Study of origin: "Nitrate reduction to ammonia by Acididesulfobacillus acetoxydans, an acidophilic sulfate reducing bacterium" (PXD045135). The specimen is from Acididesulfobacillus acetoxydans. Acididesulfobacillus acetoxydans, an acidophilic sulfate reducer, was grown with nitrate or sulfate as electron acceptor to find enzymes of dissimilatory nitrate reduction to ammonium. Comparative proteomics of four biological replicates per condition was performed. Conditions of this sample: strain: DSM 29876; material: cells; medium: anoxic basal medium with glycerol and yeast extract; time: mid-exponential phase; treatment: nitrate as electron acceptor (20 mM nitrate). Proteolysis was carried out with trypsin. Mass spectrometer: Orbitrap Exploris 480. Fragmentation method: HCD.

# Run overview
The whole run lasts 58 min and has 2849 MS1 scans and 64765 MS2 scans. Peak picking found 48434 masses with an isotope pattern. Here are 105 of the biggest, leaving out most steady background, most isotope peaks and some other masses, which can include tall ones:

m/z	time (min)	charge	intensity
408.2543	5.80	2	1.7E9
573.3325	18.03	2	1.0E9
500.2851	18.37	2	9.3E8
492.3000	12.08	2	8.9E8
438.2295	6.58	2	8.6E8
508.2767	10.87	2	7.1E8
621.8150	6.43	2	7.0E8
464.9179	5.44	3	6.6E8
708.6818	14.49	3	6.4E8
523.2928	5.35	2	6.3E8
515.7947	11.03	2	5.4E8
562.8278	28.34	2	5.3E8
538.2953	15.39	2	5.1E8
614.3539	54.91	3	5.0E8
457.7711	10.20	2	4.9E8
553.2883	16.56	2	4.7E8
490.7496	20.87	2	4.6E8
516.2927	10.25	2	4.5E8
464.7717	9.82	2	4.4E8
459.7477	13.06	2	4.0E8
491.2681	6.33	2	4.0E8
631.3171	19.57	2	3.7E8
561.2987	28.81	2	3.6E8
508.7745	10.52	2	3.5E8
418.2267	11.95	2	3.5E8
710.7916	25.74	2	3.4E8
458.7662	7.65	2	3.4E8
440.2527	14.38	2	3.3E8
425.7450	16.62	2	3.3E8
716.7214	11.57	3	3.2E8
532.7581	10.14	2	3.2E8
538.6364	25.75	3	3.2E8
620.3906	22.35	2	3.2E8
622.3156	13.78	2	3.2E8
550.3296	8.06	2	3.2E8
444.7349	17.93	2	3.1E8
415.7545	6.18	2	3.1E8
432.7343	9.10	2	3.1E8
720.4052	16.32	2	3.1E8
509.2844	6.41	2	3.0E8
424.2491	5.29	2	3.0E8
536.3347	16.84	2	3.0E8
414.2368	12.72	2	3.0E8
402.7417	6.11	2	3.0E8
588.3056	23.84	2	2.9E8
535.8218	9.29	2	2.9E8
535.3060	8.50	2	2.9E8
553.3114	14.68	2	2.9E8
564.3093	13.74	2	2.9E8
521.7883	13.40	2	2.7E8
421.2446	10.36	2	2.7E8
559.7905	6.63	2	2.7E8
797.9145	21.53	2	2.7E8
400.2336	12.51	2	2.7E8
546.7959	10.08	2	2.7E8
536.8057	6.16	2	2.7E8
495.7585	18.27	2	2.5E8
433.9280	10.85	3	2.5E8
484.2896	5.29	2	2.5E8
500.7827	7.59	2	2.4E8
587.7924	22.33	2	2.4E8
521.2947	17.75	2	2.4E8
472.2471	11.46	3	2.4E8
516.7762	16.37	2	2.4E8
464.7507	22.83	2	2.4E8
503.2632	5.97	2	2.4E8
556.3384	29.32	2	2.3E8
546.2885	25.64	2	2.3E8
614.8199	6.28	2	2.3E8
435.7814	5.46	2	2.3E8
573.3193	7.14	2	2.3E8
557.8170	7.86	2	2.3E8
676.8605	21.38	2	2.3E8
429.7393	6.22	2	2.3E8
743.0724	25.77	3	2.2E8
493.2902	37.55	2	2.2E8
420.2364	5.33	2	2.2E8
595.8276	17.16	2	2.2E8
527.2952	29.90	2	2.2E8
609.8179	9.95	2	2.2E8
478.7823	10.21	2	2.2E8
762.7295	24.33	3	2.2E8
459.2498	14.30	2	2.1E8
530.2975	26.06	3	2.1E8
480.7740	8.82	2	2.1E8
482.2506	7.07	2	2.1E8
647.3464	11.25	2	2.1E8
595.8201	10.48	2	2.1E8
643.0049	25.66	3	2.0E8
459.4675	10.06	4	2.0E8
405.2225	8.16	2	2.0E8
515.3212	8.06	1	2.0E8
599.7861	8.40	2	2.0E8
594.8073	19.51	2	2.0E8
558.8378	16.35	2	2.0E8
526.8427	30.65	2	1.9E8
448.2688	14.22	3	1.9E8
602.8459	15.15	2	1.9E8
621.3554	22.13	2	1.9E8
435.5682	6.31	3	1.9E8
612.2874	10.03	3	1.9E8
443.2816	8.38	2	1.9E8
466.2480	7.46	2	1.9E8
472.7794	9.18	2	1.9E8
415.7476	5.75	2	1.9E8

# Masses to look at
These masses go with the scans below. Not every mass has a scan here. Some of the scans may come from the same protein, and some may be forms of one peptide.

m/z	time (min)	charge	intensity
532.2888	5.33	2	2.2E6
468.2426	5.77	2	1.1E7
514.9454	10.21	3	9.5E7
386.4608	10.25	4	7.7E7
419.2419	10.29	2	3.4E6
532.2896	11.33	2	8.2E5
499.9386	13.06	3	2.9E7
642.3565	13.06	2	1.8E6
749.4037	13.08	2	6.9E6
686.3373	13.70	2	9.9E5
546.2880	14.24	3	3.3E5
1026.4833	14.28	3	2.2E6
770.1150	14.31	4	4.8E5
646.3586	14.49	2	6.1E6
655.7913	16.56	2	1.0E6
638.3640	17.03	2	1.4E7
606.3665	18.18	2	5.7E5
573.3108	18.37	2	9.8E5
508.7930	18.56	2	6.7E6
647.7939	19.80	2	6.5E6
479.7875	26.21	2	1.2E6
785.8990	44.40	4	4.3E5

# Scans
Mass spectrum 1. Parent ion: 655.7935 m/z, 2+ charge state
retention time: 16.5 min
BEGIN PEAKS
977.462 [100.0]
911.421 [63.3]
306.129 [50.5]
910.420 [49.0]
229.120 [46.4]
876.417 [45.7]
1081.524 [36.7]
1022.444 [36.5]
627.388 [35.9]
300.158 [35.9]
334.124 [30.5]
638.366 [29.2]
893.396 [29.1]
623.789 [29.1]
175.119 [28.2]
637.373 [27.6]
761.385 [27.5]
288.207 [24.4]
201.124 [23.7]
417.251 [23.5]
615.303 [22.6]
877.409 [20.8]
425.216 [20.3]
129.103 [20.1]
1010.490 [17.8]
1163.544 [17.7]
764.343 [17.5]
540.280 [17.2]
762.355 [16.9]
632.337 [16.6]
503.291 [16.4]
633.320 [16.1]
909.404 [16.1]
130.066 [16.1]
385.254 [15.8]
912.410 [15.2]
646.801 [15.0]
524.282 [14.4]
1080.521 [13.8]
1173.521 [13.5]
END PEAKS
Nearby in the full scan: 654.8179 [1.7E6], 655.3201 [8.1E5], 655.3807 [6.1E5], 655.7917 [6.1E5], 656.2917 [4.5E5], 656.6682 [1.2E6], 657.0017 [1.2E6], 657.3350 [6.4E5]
What each peak is: 977.462 (y8) | 306.129 (a2) | 876.417 (y7) | 334.124 (b2) | 623.789 (p-CH4SO++) | 175.119 (y1) | 761.385 (y6) | 615.303 (y5-NH3) | 1163.544 (y9) | 632.337 (y5) | 503.291 (y4)
Likeliest peptide: M[+15.9949]WTDEEIQSR
Estimated confidence: firm
From: NH(3)-dependent NAD(+) synthetase (nadE, A0A8S0XAR9)

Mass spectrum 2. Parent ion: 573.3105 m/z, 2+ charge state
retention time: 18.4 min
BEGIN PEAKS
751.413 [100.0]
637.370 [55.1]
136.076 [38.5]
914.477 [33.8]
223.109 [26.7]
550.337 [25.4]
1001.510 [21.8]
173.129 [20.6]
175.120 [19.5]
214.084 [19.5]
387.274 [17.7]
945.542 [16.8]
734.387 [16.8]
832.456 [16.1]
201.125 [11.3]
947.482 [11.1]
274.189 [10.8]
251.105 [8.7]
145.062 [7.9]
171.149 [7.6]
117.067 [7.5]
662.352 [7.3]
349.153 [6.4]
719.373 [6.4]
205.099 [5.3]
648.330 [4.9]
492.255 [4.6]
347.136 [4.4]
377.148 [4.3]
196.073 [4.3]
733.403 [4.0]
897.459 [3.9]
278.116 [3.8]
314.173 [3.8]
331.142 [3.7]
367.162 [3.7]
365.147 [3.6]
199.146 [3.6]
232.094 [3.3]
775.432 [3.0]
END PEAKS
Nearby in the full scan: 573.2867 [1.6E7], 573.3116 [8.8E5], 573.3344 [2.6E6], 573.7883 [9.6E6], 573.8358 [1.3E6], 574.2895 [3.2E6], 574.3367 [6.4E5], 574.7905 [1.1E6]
What each peak is: 175.120 (y1) | 832.456 (y8) | 947.482 (y9) | 171.149 (a2) | 719.373 (y7) | 648.330 (y6) | 314.173 (b3) | 199.146 (b2)
Likeliest peptide: VVDLASDSIAR
Estimated confidence: good
From: Tfp pilus assembly protein, ATPase PilM (DEACI_1513, A0A8S0X5E6)
Probable co-eluting peptide: GSSYNSYLVR [z=2] - 145.062 (b2) | 232.094 (b3) | 274.189 (y2) | 387.274 (y3) | 550.337 (y4) | 637.370 (y5) | 751.413 (y6) | 914.477 (y7) | 1001.510 (y8)

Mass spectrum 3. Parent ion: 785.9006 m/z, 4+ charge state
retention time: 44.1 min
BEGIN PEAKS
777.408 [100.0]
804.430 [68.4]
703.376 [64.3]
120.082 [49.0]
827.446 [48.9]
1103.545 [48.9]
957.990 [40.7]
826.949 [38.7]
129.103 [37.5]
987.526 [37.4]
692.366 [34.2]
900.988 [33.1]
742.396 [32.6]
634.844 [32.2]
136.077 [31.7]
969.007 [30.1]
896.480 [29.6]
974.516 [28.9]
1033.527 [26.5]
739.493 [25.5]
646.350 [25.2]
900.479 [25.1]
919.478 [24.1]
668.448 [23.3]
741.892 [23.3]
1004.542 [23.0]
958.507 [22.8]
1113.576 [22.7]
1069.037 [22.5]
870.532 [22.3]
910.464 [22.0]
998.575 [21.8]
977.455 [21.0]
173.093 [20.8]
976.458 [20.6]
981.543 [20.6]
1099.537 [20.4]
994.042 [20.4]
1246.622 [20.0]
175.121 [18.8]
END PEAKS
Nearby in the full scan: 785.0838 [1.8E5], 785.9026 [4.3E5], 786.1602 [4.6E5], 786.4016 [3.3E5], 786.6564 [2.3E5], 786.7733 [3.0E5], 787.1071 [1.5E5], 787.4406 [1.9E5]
What each peak is: 804.430 (y8) | 703.376 (y7) | 1103.545 (b20-H2O++) | 987.526 (y10-NH3) | 969.007 (b17++) | 1033.527 (b18++) | 646.350 (y6) | 900.479 (y9-NH3) | 1004.542 (y10) | 1069.037 (b19++) | 910.464 (b16-H2O++) | 173.093 (b2) | 175.121 (y1)
Likeliest peptide: TAEVELDEAHRLIMTQVEASLTGTGLEAR
Estimated confidence: good
From: NH(3)-dependent NAD(+) synthetase (nadE, A0A8S0XAR9)

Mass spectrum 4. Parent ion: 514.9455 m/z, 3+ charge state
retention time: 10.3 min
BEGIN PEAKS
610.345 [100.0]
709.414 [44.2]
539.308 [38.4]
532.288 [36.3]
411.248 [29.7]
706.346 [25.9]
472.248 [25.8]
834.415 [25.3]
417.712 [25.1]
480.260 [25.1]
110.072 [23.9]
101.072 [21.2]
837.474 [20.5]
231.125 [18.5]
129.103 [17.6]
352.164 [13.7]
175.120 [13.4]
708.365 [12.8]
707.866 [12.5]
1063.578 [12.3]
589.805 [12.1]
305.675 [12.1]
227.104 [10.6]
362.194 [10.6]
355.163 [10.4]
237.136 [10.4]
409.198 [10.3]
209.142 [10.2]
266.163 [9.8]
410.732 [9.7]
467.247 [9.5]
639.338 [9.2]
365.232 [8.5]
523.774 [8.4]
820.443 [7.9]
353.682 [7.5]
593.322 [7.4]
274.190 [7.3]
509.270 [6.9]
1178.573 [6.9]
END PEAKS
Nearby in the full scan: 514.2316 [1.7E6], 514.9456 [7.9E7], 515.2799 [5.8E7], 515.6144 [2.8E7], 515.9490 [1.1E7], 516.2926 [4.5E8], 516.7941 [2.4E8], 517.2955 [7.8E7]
What each peak is: 610.345 (y5) | 709.414 (y6) | 539.308 (y4) | 532.288 (y9++) | 411.248 (y3) | 472.248 (y12+++) | 834.415 (b7) | 417.712 (b7++) | 480.260 (b4) | 110.072 (imm(H)) | 101.072 (imm(Q)) | 837.474 (y7) | 352.164 (HVD internal) | 175.120 (y1) | 708.365 (y12++ isotope) | 707.866 (y12++) | 1063.578 (y9) | 589.805 (y10++) | 305.675 (y5++) | 227.104 (PE internal) | 355.163 (PEQ internal) | 237.136 (HV internal) | 409.198 (b7-NH3++) | 209.142 (HV-CO internal) | 266.163 (b2) | 410.732 (y7-NH3++) | 467.247 (b8++) | 639.338 (y11++) | 365.232 (b3) | 523.774 (y9-NH3++) | 820.443 (y7-NH3) | 353.682 (b6++) | 593.322 (y5-NH3) | 274.190 (y2) | 509.270 (p-NH3+++)
Likeliest peptide: KHVDPEQVAQHVR
Estimated confidence: firm
From: Malate dehydrogenase (Oxaloacetate-decarboxylating) (DEACI_2825, A0A8S0XCG2)

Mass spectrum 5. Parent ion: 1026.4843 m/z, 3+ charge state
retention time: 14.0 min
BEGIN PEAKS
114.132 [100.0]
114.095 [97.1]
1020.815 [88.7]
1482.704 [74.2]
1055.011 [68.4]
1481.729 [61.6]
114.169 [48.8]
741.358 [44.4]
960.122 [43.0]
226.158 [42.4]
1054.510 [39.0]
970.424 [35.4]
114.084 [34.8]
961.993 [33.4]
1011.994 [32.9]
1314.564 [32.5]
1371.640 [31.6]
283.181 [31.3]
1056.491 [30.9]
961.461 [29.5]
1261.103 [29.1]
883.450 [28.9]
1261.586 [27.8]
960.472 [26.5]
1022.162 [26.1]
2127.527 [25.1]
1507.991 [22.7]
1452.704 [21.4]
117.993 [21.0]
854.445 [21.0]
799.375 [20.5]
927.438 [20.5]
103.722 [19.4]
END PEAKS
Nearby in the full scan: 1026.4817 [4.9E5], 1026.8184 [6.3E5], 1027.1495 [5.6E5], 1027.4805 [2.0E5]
What each peak is: 1020.815 (p-NH3+++) | 1055.011 (y20++ isotope) | 1481.729 (y13) | 741.358 (y13++) | 1054.510 (y20++) | 970.424 (b10) | 1314.564 (b14) | 1056.491 (y9) | 927.438 (y8)
Likeliest peptide: AEGSGRPAEDGESAGPKPAEKESGFNAFER
Estimated confidence: tentative
From: PRC-barrel domain protein (DEACI_1394, A0A8S0XBC6), if the peptide is right

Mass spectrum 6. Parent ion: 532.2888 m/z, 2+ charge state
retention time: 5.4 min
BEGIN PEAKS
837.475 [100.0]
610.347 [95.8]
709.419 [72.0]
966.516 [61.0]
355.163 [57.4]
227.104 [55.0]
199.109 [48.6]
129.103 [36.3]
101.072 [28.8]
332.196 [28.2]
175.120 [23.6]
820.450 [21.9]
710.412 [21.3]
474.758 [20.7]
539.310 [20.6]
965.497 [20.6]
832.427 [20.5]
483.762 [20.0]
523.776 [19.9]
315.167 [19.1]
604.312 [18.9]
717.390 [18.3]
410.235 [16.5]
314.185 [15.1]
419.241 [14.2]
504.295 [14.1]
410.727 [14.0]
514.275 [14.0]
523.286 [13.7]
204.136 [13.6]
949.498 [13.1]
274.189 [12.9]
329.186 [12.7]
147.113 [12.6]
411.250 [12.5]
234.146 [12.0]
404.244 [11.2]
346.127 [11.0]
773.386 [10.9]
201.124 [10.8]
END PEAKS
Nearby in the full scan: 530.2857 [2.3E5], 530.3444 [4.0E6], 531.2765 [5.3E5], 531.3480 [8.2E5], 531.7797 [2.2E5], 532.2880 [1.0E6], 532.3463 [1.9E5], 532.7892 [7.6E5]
Relative to scan 4, the neutral mass is about 479.25 Da lighter. The peaks in common include scan 4's y1, y2, y3, y4, y5, y6 and y7. Shifted by that mass: scan 4's b7 to 355.163 (b3 here).
What each peak is: 837.475 (y7) | 610.347 (y5) | 709.419 (y6) | 966.516 (y8) | 355.163 (b3) | 227.104 (b2) | 199.109 (a2) | 101.072 (imm(Q)) | 175.120 (y1) | 820.450 (y7-NH3) | 474.758 (y8-H2O++) | 539.310 (y4) | 483.762 (y8++) | 523.776 (p-NH3++) | 419.241 (y7++) | 410.727 (y7-NH3++) | 523.286 (p-H2O++) | 949.498 (y8-NH3) | 274.189 (y2) | 411.250 (y3)
Likeliest peptide: PEQVAQHVR
Estimated confidence: firm
From: Malate dehydrogenase (Oxaloacetate-decarboxylating) (DEACI_2825, A0A8S0XCG2)

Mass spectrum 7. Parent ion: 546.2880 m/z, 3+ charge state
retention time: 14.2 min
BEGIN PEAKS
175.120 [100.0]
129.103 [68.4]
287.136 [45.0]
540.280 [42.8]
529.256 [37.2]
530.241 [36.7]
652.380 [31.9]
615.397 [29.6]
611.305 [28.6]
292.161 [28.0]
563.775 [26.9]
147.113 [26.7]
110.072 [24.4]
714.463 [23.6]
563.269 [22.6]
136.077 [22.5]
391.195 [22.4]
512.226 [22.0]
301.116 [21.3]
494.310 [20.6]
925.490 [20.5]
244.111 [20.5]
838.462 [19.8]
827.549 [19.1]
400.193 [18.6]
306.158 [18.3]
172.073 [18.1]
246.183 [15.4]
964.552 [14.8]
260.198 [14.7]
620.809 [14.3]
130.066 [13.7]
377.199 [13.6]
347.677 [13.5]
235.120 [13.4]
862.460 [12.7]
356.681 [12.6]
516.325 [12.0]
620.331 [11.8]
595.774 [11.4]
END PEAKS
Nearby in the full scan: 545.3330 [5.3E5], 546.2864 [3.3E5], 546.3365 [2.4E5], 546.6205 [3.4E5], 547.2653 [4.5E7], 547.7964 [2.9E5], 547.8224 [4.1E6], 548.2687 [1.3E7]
What each peak is: 129.103 (y1-H2O) | 540.280 (p-H2O+++) | 652.380 (y6) | 611.305 (b5) | 563.775 (b10-H2O++ isotope) | 147.113 (y1) | 110.072 (imm(H)) | 563.269 (b10-H2O++) | 136.077 (imm(Y)) | 391.195 (b7-H2O++) | 512.226 (HTSW internal) | 494.310 (y4) | 925.490 (y8) | 838.462 (y7) | 400.193 (b7++) | 306.158 (b5++) | 260.198 (y2) | 620.809 (b11++) | 377.199 (b3) | 347.677 (b6-H2O++) | 356.681 (b6++)
Likeliest peptide: GYRPHTSWSAPHIK
Estimated confidence: firm
From: NarG-like domain protein (DEACI_2850, A0A8S0XYH1)

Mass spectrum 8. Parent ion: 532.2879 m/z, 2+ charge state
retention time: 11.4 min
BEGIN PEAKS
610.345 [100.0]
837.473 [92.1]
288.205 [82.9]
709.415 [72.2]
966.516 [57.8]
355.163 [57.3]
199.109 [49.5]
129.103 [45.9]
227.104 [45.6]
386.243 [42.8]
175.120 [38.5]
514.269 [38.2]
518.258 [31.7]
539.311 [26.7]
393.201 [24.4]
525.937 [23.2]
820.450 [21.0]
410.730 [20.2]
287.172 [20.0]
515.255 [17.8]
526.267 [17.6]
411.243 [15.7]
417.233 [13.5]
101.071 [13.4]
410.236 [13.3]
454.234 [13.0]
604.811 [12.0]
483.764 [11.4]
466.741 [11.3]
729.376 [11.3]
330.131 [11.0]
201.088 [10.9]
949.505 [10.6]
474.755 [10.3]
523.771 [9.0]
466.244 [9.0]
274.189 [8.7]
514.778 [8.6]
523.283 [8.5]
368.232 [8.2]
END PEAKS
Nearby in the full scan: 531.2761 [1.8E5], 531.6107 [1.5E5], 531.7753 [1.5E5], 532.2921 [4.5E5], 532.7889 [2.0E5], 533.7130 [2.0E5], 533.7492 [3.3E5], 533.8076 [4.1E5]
Same precursor as scan 6, but 6 min later. The peaks in common include scan 6's y1, y2, y4, y5, y6, y7, y8 and y8++.
What each peak is: 610.345 (y5) | 837.473 (y7) | 709.415 (y6) | 966.516 (y8) | 355.163 (b3) | 199.109 (a2) | 227.104 (b2) | 175.120 (y1) | 539.311 (y4) | 820.450 (y7-NH3) | 410.730 (y7-NH3++) | 101.071 (imm(Q)) | 454.234 (b4) | 483.764 (y8++) | 474.755 (y8-H2O++) | 523.771 (p-NH3++) | 274.189 (y2) | 523.283 (p-H2O++)
Likeliest peptide: PEQVAQHVR
Estimated confidence: firm
From: Malate dehydrogenase (Oxaloacetate-decarboxylating) (DEACI_2825, A0A8S0XCG2)

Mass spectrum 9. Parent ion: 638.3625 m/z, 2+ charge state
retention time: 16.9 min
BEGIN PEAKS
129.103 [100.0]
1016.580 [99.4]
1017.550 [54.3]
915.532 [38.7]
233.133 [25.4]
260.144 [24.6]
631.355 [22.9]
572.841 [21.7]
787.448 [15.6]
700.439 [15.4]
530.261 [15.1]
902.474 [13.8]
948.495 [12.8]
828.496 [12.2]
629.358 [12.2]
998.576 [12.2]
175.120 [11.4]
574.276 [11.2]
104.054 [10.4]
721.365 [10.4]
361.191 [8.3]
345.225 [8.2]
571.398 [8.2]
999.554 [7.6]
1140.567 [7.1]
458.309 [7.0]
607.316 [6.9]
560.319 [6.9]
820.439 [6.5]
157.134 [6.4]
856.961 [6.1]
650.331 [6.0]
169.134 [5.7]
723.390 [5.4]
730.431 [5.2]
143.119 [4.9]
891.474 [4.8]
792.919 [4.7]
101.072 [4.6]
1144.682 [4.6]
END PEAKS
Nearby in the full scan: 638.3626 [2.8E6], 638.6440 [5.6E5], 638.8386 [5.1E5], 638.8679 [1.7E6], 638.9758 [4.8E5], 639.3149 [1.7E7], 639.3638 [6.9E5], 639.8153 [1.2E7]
What each peak is: 1016.580 (y9) | 915.532 (y8) | 260.144 (b2) | 572.841 (y10++) | 700.439 (y6) | 828.496 (y7) | 629.358 (p-H2O++) | 998.576 (y9-H2O) | 175.120 (y1) | 104.054 (imm(M)) | 361.191 (b3) | 345.225 (y3) | 571.398 (y5) | 999.554 (y9-NH3) | 458.309 (y4) | 101.072 (imm(Q)) | 1144.682 (y10)
Likeliest peptide: MKTSQEIIGLR
Estimated confidence: firm
From: PRC-barrel domain protein (DEACI_1394, A0A8S0XBC6)
Probable co-eluting peptide: GASLGAVAYSPQR [z=2] - 650.331 (y5) | 721.365 (y6) | 820.439 (y7) | 891.474 (y8) | 948.495 (y9)

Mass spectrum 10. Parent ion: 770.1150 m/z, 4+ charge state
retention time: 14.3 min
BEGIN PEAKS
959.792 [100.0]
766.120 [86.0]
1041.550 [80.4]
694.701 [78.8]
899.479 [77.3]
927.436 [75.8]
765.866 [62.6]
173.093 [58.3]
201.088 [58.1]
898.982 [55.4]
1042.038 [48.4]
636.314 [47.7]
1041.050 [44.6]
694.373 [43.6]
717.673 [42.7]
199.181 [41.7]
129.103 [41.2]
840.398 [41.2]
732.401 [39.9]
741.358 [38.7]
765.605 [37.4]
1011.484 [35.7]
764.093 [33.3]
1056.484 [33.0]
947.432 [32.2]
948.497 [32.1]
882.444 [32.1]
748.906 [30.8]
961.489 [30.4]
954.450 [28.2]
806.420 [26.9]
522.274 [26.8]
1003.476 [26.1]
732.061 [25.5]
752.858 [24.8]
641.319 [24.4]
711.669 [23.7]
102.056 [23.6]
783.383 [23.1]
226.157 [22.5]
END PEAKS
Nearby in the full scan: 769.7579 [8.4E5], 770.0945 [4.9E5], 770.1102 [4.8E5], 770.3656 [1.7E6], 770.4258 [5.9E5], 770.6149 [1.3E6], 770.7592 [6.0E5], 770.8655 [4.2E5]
What each peak is: 959.792 (y28+++) | 927.436 (y8) | 173.093 (a2) | 201.088 (b2) | 636.314 (y5) | 717.673 (b22+++) | 840.398 (y7) | 741.358 (y13++) | 765.605 (p-H2O++++) | 1011.484 (b21++) | 1056.484 (y9) | 947.432 (b20++) | 882.444 (y16++) | 522.274 (y4) | 641.319 (y18+++) | 102.056 (imm(E)) | 783.383 (y6) | 226.157 (PK internal)
Likeliest peptide: AEGSGRPAEDGESAGPKPAEKESGFNAFER
Estimated confidence: good
From: PRC-barrel domain protein (DEACI_1394, A0A8S0XBC6)

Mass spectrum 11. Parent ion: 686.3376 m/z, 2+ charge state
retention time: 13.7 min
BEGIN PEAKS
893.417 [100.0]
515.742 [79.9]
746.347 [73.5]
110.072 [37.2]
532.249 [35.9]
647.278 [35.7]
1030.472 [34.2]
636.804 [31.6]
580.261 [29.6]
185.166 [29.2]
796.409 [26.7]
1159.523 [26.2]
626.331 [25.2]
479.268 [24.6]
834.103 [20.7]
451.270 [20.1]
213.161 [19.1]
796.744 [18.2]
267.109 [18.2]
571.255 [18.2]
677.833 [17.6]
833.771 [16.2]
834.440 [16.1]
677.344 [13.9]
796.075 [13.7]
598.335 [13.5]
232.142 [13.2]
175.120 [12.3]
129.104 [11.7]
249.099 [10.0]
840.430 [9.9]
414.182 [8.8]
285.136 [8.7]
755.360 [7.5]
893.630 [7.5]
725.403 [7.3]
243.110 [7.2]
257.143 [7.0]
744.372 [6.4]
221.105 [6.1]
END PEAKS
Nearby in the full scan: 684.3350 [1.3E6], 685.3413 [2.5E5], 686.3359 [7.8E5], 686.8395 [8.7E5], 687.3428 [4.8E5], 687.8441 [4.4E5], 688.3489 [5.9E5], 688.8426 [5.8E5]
What each peak is: 893.417 (y8) | 515.742 (y9++) | 746.347 (y7) | 110.072 (imm(H)) | 532.249 (y5) | 647.278 (y6) | 1030.472 (y9) | 636.804 (y11++) | 580.261 (y10++) | 185.166 (a2) | 1159.523 (y10) | 626.331 (b5) | 479.268 (b4) | 451.270 (a4) | 213.161 (b2) | 267.109 (EH internal) | 571.255 (y10-H2O++) | 677.833 (p-NH3++) | 598.335 (a5) | 232.142 (y2) | 175.120 (y1) | 249.099 (EH-H2O internal) | 840.430 (b7) | 414.182 (EHF internal) | 285.136 (HF internal) | 725.403 (b6) | 257.143 (HF-CO internal)
Likeliest peptide: VLEHFVDNGEGR
Estimated confidence: firm
From: Tfp pilus assembly protein, ATPase PilM (DEACI_1513, A0A8S0X5E6)

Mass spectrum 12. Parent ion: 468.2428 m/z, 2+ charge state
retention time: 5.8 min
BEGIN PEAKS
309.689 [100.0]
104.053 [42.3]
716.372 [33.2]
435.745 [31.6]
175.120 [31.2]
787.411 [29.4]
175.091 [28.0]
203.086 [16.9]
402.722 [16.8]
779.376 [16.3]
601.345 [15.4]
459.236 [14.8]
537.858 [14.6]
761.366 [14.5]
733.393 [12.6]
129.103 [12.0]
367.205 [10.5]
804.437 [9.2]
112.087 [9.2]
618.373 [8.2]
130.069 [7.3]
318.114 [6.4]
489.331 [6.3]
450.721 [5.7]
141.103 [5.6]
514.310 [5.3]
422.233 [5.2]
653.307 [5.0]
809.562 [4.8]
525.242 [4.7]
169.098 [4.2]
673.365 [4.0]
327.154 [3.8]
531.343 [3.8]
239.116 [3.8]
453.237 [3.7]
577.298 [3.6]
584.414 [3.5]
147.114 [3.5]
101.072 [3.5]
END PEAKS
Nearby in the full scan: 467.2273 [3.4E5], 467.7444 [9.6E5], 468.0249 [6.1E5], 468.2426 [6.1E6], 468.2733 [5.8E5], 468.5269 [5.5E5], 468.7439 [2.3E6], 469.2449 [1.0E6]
What each peak is: 309.689 (y5++) | 104.053 (imm(M)) | 716.372 (y6-NH3) | 175.120 (y1) | 787.411 (y7-NH3) | 175.091 (a2) | 203.086 (b2) | 402.722 (y7++) | 601.345 (y5-NH3) | 459.236 (p-H2O++) | 761.366 (b7) | 733.393 (y6) | 367.205 (y6++) | 804.437 (y7) | 112.087 (imm(R-NH3)) | 618.373 (y5) | 318.114 (b3) | 514.310 (y4-NH3) | 531.343 (y4)
Likeliest peptide: MADSSLRR
Estimated confidence: firm
From: NarG-like domain protein (DEACI_2850, A0A8S0XYH1)
Probable co-eluting peptide: THTANQAAPPAPKPIVKK [z=4] - 147.114 (y1) | 239.116 (b2) | 525.242 (b5) | 584.414 (y5) | 653.307 (b6) | 809.562 (y7)

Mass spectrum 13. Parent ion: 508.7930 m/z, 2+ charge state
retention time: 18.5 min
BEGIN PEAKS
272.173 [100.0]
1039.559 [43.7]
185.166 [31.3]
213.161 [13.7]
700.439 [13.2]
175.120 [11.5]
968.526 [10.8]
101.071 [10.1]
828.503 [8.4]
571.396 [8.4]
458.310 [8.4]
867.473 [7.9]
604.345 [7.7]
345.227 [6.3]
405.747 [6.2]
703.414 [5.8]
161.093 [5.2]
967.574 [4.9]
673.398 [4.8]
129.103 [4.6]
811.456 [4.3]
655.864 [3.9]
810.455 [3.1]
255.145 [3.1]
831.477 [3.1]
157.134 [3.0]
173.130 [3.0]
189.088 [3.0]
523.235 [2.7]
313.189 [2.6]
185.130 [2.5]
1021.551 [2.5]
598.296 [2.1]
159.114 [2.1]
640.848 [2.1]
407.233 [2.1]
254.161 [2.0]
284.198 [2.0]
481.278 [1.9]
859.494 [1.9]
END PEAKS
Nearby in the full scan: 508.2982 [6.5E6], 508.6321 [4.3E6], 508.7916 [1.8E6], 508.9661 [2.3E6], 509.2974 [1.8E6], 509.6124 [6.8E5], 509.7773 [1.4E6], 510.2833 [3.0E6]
Against scan 9, this peptide measures about 259.14 Da lighter. Recurring here: scan 9's y1, y3, y4, y5, y6 and y7.
What each peak is: 700.439 (y6) | 175.120 (y1) | 101.071 (imm(Q)) | 828.503 (y7) | 571.396 (y5) | 458.310 (y4) | 345.227 (y3) | 405.747 (y7-H2O++) | 161.093 (a2) | 189.088 (b2) | 284.198 (IIG internal)
Likeliest peptide: TSQEIIGLR
Estimated confidence: firm
From: PRC-barrel domain protein (DEACI_1394, A0A8S0XBC6)

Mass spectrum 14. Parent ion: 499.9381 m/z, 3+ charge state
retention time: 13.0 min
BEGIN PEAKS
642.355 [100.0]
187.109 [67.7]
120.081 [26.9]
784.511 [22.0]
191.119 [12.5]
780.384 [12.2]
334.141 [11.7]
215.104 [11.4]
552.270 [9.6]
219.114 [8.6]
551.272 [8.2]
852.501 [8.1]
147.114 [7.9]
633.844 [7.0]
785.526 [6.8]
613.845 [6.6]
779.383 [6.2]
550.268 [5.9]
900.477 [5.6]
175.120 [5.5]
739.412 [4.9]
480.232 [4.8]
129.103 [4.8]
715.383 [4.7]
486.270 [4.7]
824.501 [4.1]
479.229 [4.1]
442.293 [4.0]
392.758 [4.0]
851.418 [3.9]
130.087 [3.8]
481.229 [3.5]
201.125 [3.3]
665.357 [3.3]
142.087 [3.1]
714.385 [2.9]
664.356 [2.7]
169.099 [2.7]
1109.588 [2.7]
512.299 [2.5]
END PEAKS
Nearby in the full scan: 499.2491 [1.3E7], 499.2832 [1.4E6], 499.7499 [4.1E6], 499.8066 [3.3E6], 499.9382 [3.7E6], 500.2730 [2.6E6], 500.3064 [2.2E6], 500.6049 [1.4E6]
What each peak is: 642.355 (y11++) | 187.109 (a2) | 215.104 (b2) | 633.844 (y11-NH3++) | 613.845 (y10++) | 900.477 (y7) | 175.120 (y1) | 201.125 (VT internal) | 512.299 (y4)
Likeliest peptide: DVGGLRPYQVTHR
Estimated confidence: good
From: ABC transporter (DEACI_0432, A0A8S0VVM5)

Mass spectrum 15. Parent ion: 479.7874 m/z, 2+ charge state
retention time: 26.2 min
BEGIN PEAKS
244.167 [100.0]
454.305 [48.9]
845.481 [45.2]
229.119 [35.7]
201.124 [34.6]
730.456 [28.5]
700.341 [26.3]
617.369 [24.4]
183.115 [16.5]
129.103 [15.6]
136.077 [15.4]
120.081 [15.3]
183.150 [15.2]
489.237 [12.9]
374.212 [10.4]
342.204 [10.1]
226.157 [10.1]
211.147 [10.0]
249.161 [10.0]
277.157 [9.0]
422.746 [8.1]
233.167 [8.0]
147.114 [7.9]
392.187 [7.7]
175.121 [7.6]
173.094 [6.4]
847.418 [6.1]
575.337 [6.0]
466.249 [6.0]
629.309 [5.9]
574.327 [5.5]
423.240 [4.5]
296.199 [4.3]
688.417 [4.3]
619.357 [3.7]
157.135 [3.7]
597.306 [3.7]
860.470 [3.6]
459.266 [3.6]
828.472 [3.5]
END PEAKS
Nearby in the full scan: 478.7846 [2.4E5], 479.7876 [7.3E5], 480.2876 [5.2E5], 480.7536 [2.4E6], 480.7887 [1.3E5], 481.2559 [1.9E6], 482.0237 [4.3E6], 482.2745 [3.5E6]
What each peak is: 244.167 (y2) | 454.305 (y4) | 845.481 (y7) | 229.119 (b2) | 201.124 (a2) | 730.456 (y6) | 617.369 (y5) | 129.103 (y1-H2O) | 136.077 (imm(Y)) | 183.150 (PI-CO internal) | 489.237 (DLYP internal) | 374.212 (LYP internal) | 342.204 (b3) | 226.157 (y2-H2O) | 211.147 (PI internal) | 249.161 (LY-CO internal) | 277.157 (LY internal) | 147.114 (y1) | 392.187 (DLY internal) | 423.240 (y7++)
Likeliest peptide: LDLYPIPK
Estimated confidence: firm
From: NarG-like domain protein (DEACI_2850, A0A8S0XYH1)

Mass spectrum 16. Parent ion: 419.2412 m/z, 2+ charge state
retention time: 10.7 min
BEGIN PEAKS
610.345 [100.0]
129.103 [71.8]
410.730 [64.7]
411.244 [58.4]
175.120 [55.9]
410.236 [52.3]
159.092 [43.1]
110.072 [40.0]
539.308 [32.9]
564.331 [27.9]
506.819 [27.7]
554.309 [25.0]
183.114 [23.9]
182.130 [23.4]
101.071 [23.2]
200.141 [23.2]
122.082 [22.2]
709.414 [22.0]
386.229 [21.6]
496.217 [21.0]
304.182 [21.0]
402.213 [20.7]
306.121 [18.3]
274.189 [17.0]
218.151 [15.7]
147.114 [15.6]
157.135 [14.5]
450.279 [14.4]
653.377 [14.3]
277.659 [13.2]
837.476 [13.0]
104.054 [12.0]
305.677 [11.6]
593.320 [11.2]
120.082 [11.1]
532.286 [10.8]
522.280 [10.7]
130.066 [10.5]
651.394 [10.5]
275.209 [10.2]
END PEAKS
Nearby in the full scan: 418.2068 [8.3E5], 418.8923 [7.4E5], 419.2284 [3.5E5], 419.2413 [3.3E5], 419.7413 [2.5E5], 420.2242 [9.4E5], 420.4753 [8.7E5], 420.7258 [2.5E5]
Relative to scan 8, this peptide measures about 226.09 Da lighter. The peaks in common include that scan's y1, y2, y4, y5 and y6.
What each peak is: 610.345 (y5) | 410.730 (p-NH3++) | 411.244 (y3) | 175.120 (y1) | 410.236 (p-H2O++) | 110.072 (imm(H)) | 539.308 (y4) | 101.071 (a1) | 200.141 (a2) | 709.414 (y6) | 274.189 (y2) | 837.476 (p) | 305.677 (y5++) | 593.320 (y5-NH3) | 522.280 (y4-NH3)
Likeliest peptide: QVAQHVR
Estimated confidence: firm
From: Malate dehydrogenase (Oxaloacetate-decarboxylating) (DEACI_2825, A0A8S0XCG2)

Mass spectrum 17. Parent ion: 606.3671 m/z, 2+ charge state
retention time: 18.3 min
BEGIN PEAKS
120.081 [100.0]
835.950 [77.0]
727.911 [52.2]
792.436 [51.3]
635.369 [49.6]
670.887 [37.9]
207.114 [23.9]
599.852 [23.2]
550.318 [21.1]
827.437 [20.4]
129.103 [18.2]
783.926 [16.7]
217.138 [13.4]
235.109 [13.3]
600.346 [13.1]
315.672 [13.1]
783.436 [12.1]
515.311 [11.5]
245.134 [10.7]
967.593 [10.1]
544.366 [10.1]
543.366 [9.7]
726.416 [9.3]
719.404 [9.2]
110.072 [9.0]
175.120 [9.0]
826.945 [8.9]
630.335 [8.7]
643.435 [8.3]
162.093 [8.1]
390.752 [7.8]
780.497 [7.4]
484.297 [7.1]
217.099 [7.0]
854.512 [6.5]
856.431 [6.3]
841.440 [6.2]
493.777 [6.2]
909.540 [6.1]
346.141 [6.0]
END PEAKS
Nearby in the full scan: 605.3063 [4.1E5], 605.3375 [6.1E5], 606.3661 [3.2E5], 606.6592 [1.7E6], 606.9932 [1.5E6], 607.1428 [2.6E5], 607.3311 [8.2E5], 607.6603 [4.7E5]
What each peak is: 129.103 (y1-H2O) | 217.138 (a2) | 245.134 (b2) | 967.593 (y8) | 726.416 (y6) | 110.072 (imm(H)) | 484.297 (y4) | 854.512 (y7)
Likeliest peptide: MLLKLEHLSK
Estimated confidence: good
From: ABC transporter (DEACI_0432, A0A8S0VVM5)

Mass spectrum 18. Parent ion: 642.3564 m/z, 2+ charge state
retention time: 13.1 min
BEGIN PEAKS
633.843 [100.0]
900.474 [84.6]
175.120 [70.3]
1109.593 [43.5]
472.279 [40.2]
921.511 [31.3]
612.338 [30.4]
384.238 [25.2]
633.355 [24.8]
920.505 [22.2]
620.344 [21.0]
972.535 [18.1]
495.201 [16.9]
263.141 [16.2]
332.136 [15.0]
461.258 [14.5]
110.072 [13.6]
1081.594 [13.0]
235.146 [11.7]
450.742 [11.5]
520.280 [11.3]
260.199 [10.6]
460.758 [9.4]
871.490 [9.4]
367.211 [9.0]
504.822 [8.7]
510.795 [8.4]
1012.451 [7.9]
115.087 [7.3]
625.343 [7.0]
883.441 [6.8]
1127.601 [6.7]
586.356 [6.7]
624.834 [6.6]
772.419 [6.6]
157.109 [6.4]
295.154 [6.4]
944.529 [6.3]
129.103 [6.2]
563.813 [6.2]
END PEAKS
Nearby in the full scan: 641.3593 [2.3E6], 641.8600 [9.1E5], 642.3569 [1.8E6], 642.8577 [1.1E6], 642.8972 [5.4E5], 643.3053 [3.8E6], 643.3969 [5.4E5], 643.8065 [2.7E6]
What each peak is: 633.843 (p-NH3++) | 900.474 (y7) | 175.120 (y1) | 1109.593 (b10) | 384.238 (b4) | 633.355 (p-H2O++) | 972.535 (b9) | 110.072 (imm(H)) | 1081.594 (a10) | 450.742 (y7++) | 520.280 (y8-NH3++) | 871.490 (b8) | 367.211 (b4-NH3) | 883.441 (y7-NH3) | 772.419 (b7) | 157.109 (y1-H2O) | 295.154 (y2-NH3)
Likeliest peptide: GGLRPYQVTHR
Estimated confidence: firm
From: ABC transporter (DEACI_0432, A0A8S0VVM5)

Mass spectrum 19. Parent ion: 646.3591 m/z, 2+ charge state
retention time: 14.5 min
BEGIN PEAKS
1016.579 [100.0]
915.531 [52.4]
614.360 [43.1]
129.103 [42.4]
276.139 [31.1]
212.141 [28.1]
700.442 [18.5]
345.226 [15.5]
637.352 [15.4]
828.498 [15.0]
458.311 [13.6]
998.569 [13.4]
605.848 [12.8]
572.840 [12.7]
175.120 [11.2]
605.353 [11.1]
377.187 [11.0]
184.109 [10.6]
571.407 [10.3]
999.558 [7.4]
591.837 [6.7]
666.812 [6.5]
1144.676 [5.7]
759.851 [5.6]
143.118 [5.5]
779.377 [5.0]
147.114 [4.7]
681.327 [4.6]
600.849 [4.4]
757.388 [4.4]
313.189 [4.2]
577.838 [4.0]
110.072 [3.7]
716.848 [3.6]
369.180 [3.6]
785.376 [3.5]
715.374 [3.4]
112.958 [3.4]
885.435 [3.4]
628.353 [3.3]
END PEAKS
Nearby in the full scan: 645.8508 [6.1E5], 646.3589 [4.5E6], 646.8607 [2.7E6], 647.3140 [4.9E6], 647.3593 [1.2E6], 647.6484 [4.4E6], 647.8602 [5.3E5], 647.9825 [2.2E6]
Compared with scan 9, this peptide measures about 15.99 Da heavier. Recurring here: that scan's y3, y4, y6, y7, y8, y9, y10 and y10++. Shifted by that mass: that scan's b2 to 276.139, b3 to 377.187.
What each peak is: 1016.579 (y9) | 915.531 (y8) | 614.360 (p-CH4SO++) | 276.139 (b2) | 212.141 (b2-CH4SO) | 700.442 (y6) | 345.226 (y3) | 637.352 (p-H2O++) | 828.498 (y7) | 458.311 (y4) | 998.569 (y9-H2O) | 572.840 (y10++) | 175.120 (y1) | 377.187 (b3) | 999.558 (y9-NH3) | 1144.676 (y10) | 313.189 (b3-CH4SO)
Likeliest peptide: M[+15.9949]KTSQEIIGLR
Estimated confidence: firm
From: PRC-barrel domain protein (DEACI_1394, A0A8S0XBC6)

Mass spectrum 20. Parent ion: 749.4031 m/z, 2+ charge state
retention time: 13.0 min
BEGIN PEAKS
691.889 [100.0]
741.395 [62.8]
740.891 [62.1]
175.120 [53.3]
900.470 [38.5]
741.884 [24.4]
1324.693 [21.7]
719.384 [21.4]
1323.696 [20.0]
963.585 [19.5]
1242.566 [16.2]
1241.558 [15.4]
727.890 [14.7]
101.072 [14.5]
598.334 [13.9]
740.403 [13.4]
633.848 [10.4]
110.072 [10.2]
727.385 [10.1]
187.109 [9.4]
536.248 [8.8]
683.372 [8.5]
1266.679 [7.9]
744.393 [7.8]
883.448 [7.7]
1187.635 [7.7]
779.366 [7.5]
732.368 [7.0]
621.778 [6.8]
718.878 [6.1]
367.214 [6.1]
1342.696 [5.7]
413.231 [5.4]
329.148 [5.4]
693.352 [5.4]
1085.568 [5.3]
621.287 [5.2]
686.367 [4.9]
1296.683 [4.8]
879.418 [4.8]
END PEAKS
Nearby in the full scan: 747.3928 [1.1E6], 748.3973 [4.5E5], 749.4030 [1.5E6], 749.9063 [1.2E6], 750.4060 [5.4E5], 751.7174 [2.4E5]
Against scan 18, the neutral mass is about 214.09 Da heavier. The two peak together, so the shorter may have broken off the longer in the ion source. Shared peaks include scan 18's y1 and y7. Shifted by that mass: that scan's b4 to 598.334 (b6 here), b8 to 1085.568 (b10 here), b10 to 1323.696 (b12 here).
What each peak is: 691.889 (y12++) | 741.395 (p-NH3++ isotope) | 740.891 (p-NH3++) | 175.120 (y1) | 900.470 (y7) | 1324.693 (b12 isotope) | 1323.696 (b12) | 101.072 (imm(Q)) | 598.334 (b6) | 740.403 (p-H2O++) | 633.848 (y11-NH3++) | 110.072 (imm(H)) | 187.109 (a2) | 683.372 (y12-NH3++) | 1266.679 (y11-NH3) | 883.448 (y7-NH3) | 413.231 (y3) | 329.148 (b4) | 1085.568 (b10)
Likeliest peptide: DVGGLRPYQVTHR
Estimated confidence: good
From: ABC transporter (DEACI_0432, A0A8S0VVM5)

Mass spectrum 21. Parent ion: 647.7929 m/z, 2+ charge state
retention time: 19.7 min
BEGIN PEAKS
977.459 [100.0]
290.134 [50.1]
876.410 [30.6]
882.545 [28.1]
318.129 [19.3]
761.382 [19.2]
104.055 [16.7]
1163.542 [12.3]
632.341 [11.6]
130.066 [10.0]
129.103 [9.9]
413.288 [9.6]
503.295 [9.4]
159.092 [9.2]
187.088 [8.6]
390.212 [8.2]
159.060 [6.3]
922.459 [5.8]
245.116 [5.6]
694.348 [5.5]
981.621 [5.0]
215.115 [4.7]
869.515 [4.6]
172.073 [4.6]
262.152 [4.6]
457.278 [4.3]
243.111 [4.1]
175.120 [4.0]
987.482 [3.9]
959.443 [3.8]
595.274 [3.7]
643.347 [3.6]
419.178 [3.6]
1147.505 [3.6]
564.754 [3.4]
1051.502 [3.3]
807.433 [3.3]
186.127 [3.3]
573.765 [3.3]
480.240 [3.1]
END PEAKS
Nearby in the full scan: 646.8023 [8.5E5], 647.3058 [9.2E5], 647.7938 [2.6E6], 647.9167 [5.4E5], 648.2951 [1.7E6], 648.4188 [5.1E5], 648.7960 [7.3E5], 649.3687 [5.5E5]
Compared with scan 1, the neutral mass is about 16.00 Da lighter. Shared peaks include scan 1's y1, y4, y5, y6, y7, y8 and y9. Shifted by that mass: that scan's b2 to 318.129.
What each peak is: 977.459 (y8) | 290.134 (a2) | 876.410 (y7) | 318.129 (b2) | 761.382 (y6) | 104.055 (imm(M)) | 1163.542 (y9) | 632.341 (y5) | 503.295 (y4) | 159.092 (imm(W)) | 390.212 (y3) | 262.152 (y2) | 175.120 (y1) | 959.443 (y8-H2O) | 419.178 (b3) | 573.765 (y9-NH3++)
Likeliest peptide: MWTDEEIQSR
Estimated confidence: firm
From: NH(3)-dependent NAD(+) synthetase (nadE, A0A8S0XAR9)

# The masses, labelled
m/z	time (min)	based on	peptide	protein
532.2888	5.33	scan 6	PEQVAQHVR	Malate dehydrogenase (Oxaloacetate-decarboxylating) (A0A8S0XCG2)
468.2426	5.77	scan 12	MADSSLRR	NarG-like domain protein (A0A8S0XYH1)
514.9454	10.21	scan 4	KHVDPEQVAQHVR	Malate dehydrogenase (Oxaloacetate-decarboxylating) (A0A8S0XCG2)
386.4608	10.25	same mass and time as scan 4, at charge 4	KHVDPEQVAQHVR	Malate dehydrogenase (Oxaloacetate-decarboxylating) (A0A8S0XCG2)
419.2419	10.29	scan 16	QVAQHVR	Malate dehydrogenase (Oxaloacetate-decarboxylating) (A0A8S0XCG2)
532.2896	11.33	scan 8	PEQVAQHVR	Malate dehydrogenase (Oxaloacetate-decarboxylating) (A0A8S0XCG2)
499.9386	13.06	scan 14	DVGGLRPYQVTHR	ABC transporter (A0A8S0VVM5)
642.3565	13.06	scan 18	GGLRPYQVTHR	ABC transporter (A0A8S0VVM5)
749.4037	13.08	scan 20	DVGGLRPYQVTHR	ABC transporter (A0A8S0VVM5)
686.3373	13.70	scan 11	VLEHFVDNGEGR	Tfp pilus assembly protein, ATPase PilM (A0A8S0X5E6)
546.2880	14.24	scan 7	GYRPHTSWSAPHIK	NarG-like domain protein (A0A8S0XYH1)
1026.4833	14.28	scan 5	AEGSGRPAEDGESAGPKPAEKESGFNAFER (uncertain)	PRC-barrel domain protein (A0A8S0XBC6), if the peptide is right
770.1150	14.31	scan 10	AEGSGRPAEDGESAGPKPAEKESGFNAFER	PRC-barrel domain protein (A0A8S0XBC6)
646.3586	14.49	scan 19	M[+15.9949]KTSQEIIGLR	PRC-barrel domain protein (A0A8S0XBC6)
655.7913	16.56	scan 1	M[+15.9949]WTDEEIQSR	nadE
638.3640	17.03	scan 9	MKTSQEIIGLR	PRC-barrel domain protein (A0A8S0XBC6)
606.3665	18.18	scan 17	MLLKLEHLSK	ABC transporter (A0A8S0VVM5)
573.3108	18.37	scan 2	VVDLASDSIAR	Tfp pilus assembly protein, ATPase PilM (A0A8S0X5E6)
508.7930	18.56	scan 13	TSQEIIGLR	PRC-barrel domain protein (A0A8S0XBC6)
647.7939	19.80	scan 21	MWTDEEIQSR	nadE
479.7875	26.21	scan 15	LDLYPIPK	NarG-like domain protein (A0A8S0XYH1)
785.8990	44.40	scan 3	TAEVELDEAHRLIMTQVEASLTGTGLEAR	nadE

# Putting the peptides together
- Scans 1, 3 and 21: 2 peptides of NH(3)-dependent NAD(+) synthetase (nadE, A0A8S0XAR9). These scans cover residues 1-10 and 83-111 of its 257 residues.
- Scans 2 and 11: 2 peptides of Tfp pilus assembly protein, ATPase PilM (DEACI_1513, A0A8S0X5E6). These scans cover residues 141-152 and 181-191 of its 417 residues.
- Scans 4, 6, 8 and 16: 3 peptides of Malate dehydrogenase (Oxaloacetate-decarboxylating) (DEACI_2825, A0A8S0XCG2). These scans cover residues 391-403 of its 409 residues.
- Scans 7, 12 and 15: 3 peptides of NarG-like domain protein (DEACI_2850, A0A8S0XYH1). These scans cover residues 34-41, 163-170 and 276-289 of its 299 residues.
- Scans 9, 10, 13 and 19: 3 peptides of PRC-barrel domain protein (DEACI_1394, A0A8S0XBC6). These scans cover residues 1-11 and 172-201 of its 253 residues. Scan 5 may belong here too.
- Scans 14, 17, 18 and 20: 3 peptides of ABC transporter (DEACI_0432, A0A8S0VVM5). These scans cover residues 1-10 and 65-77 of its 254 residues.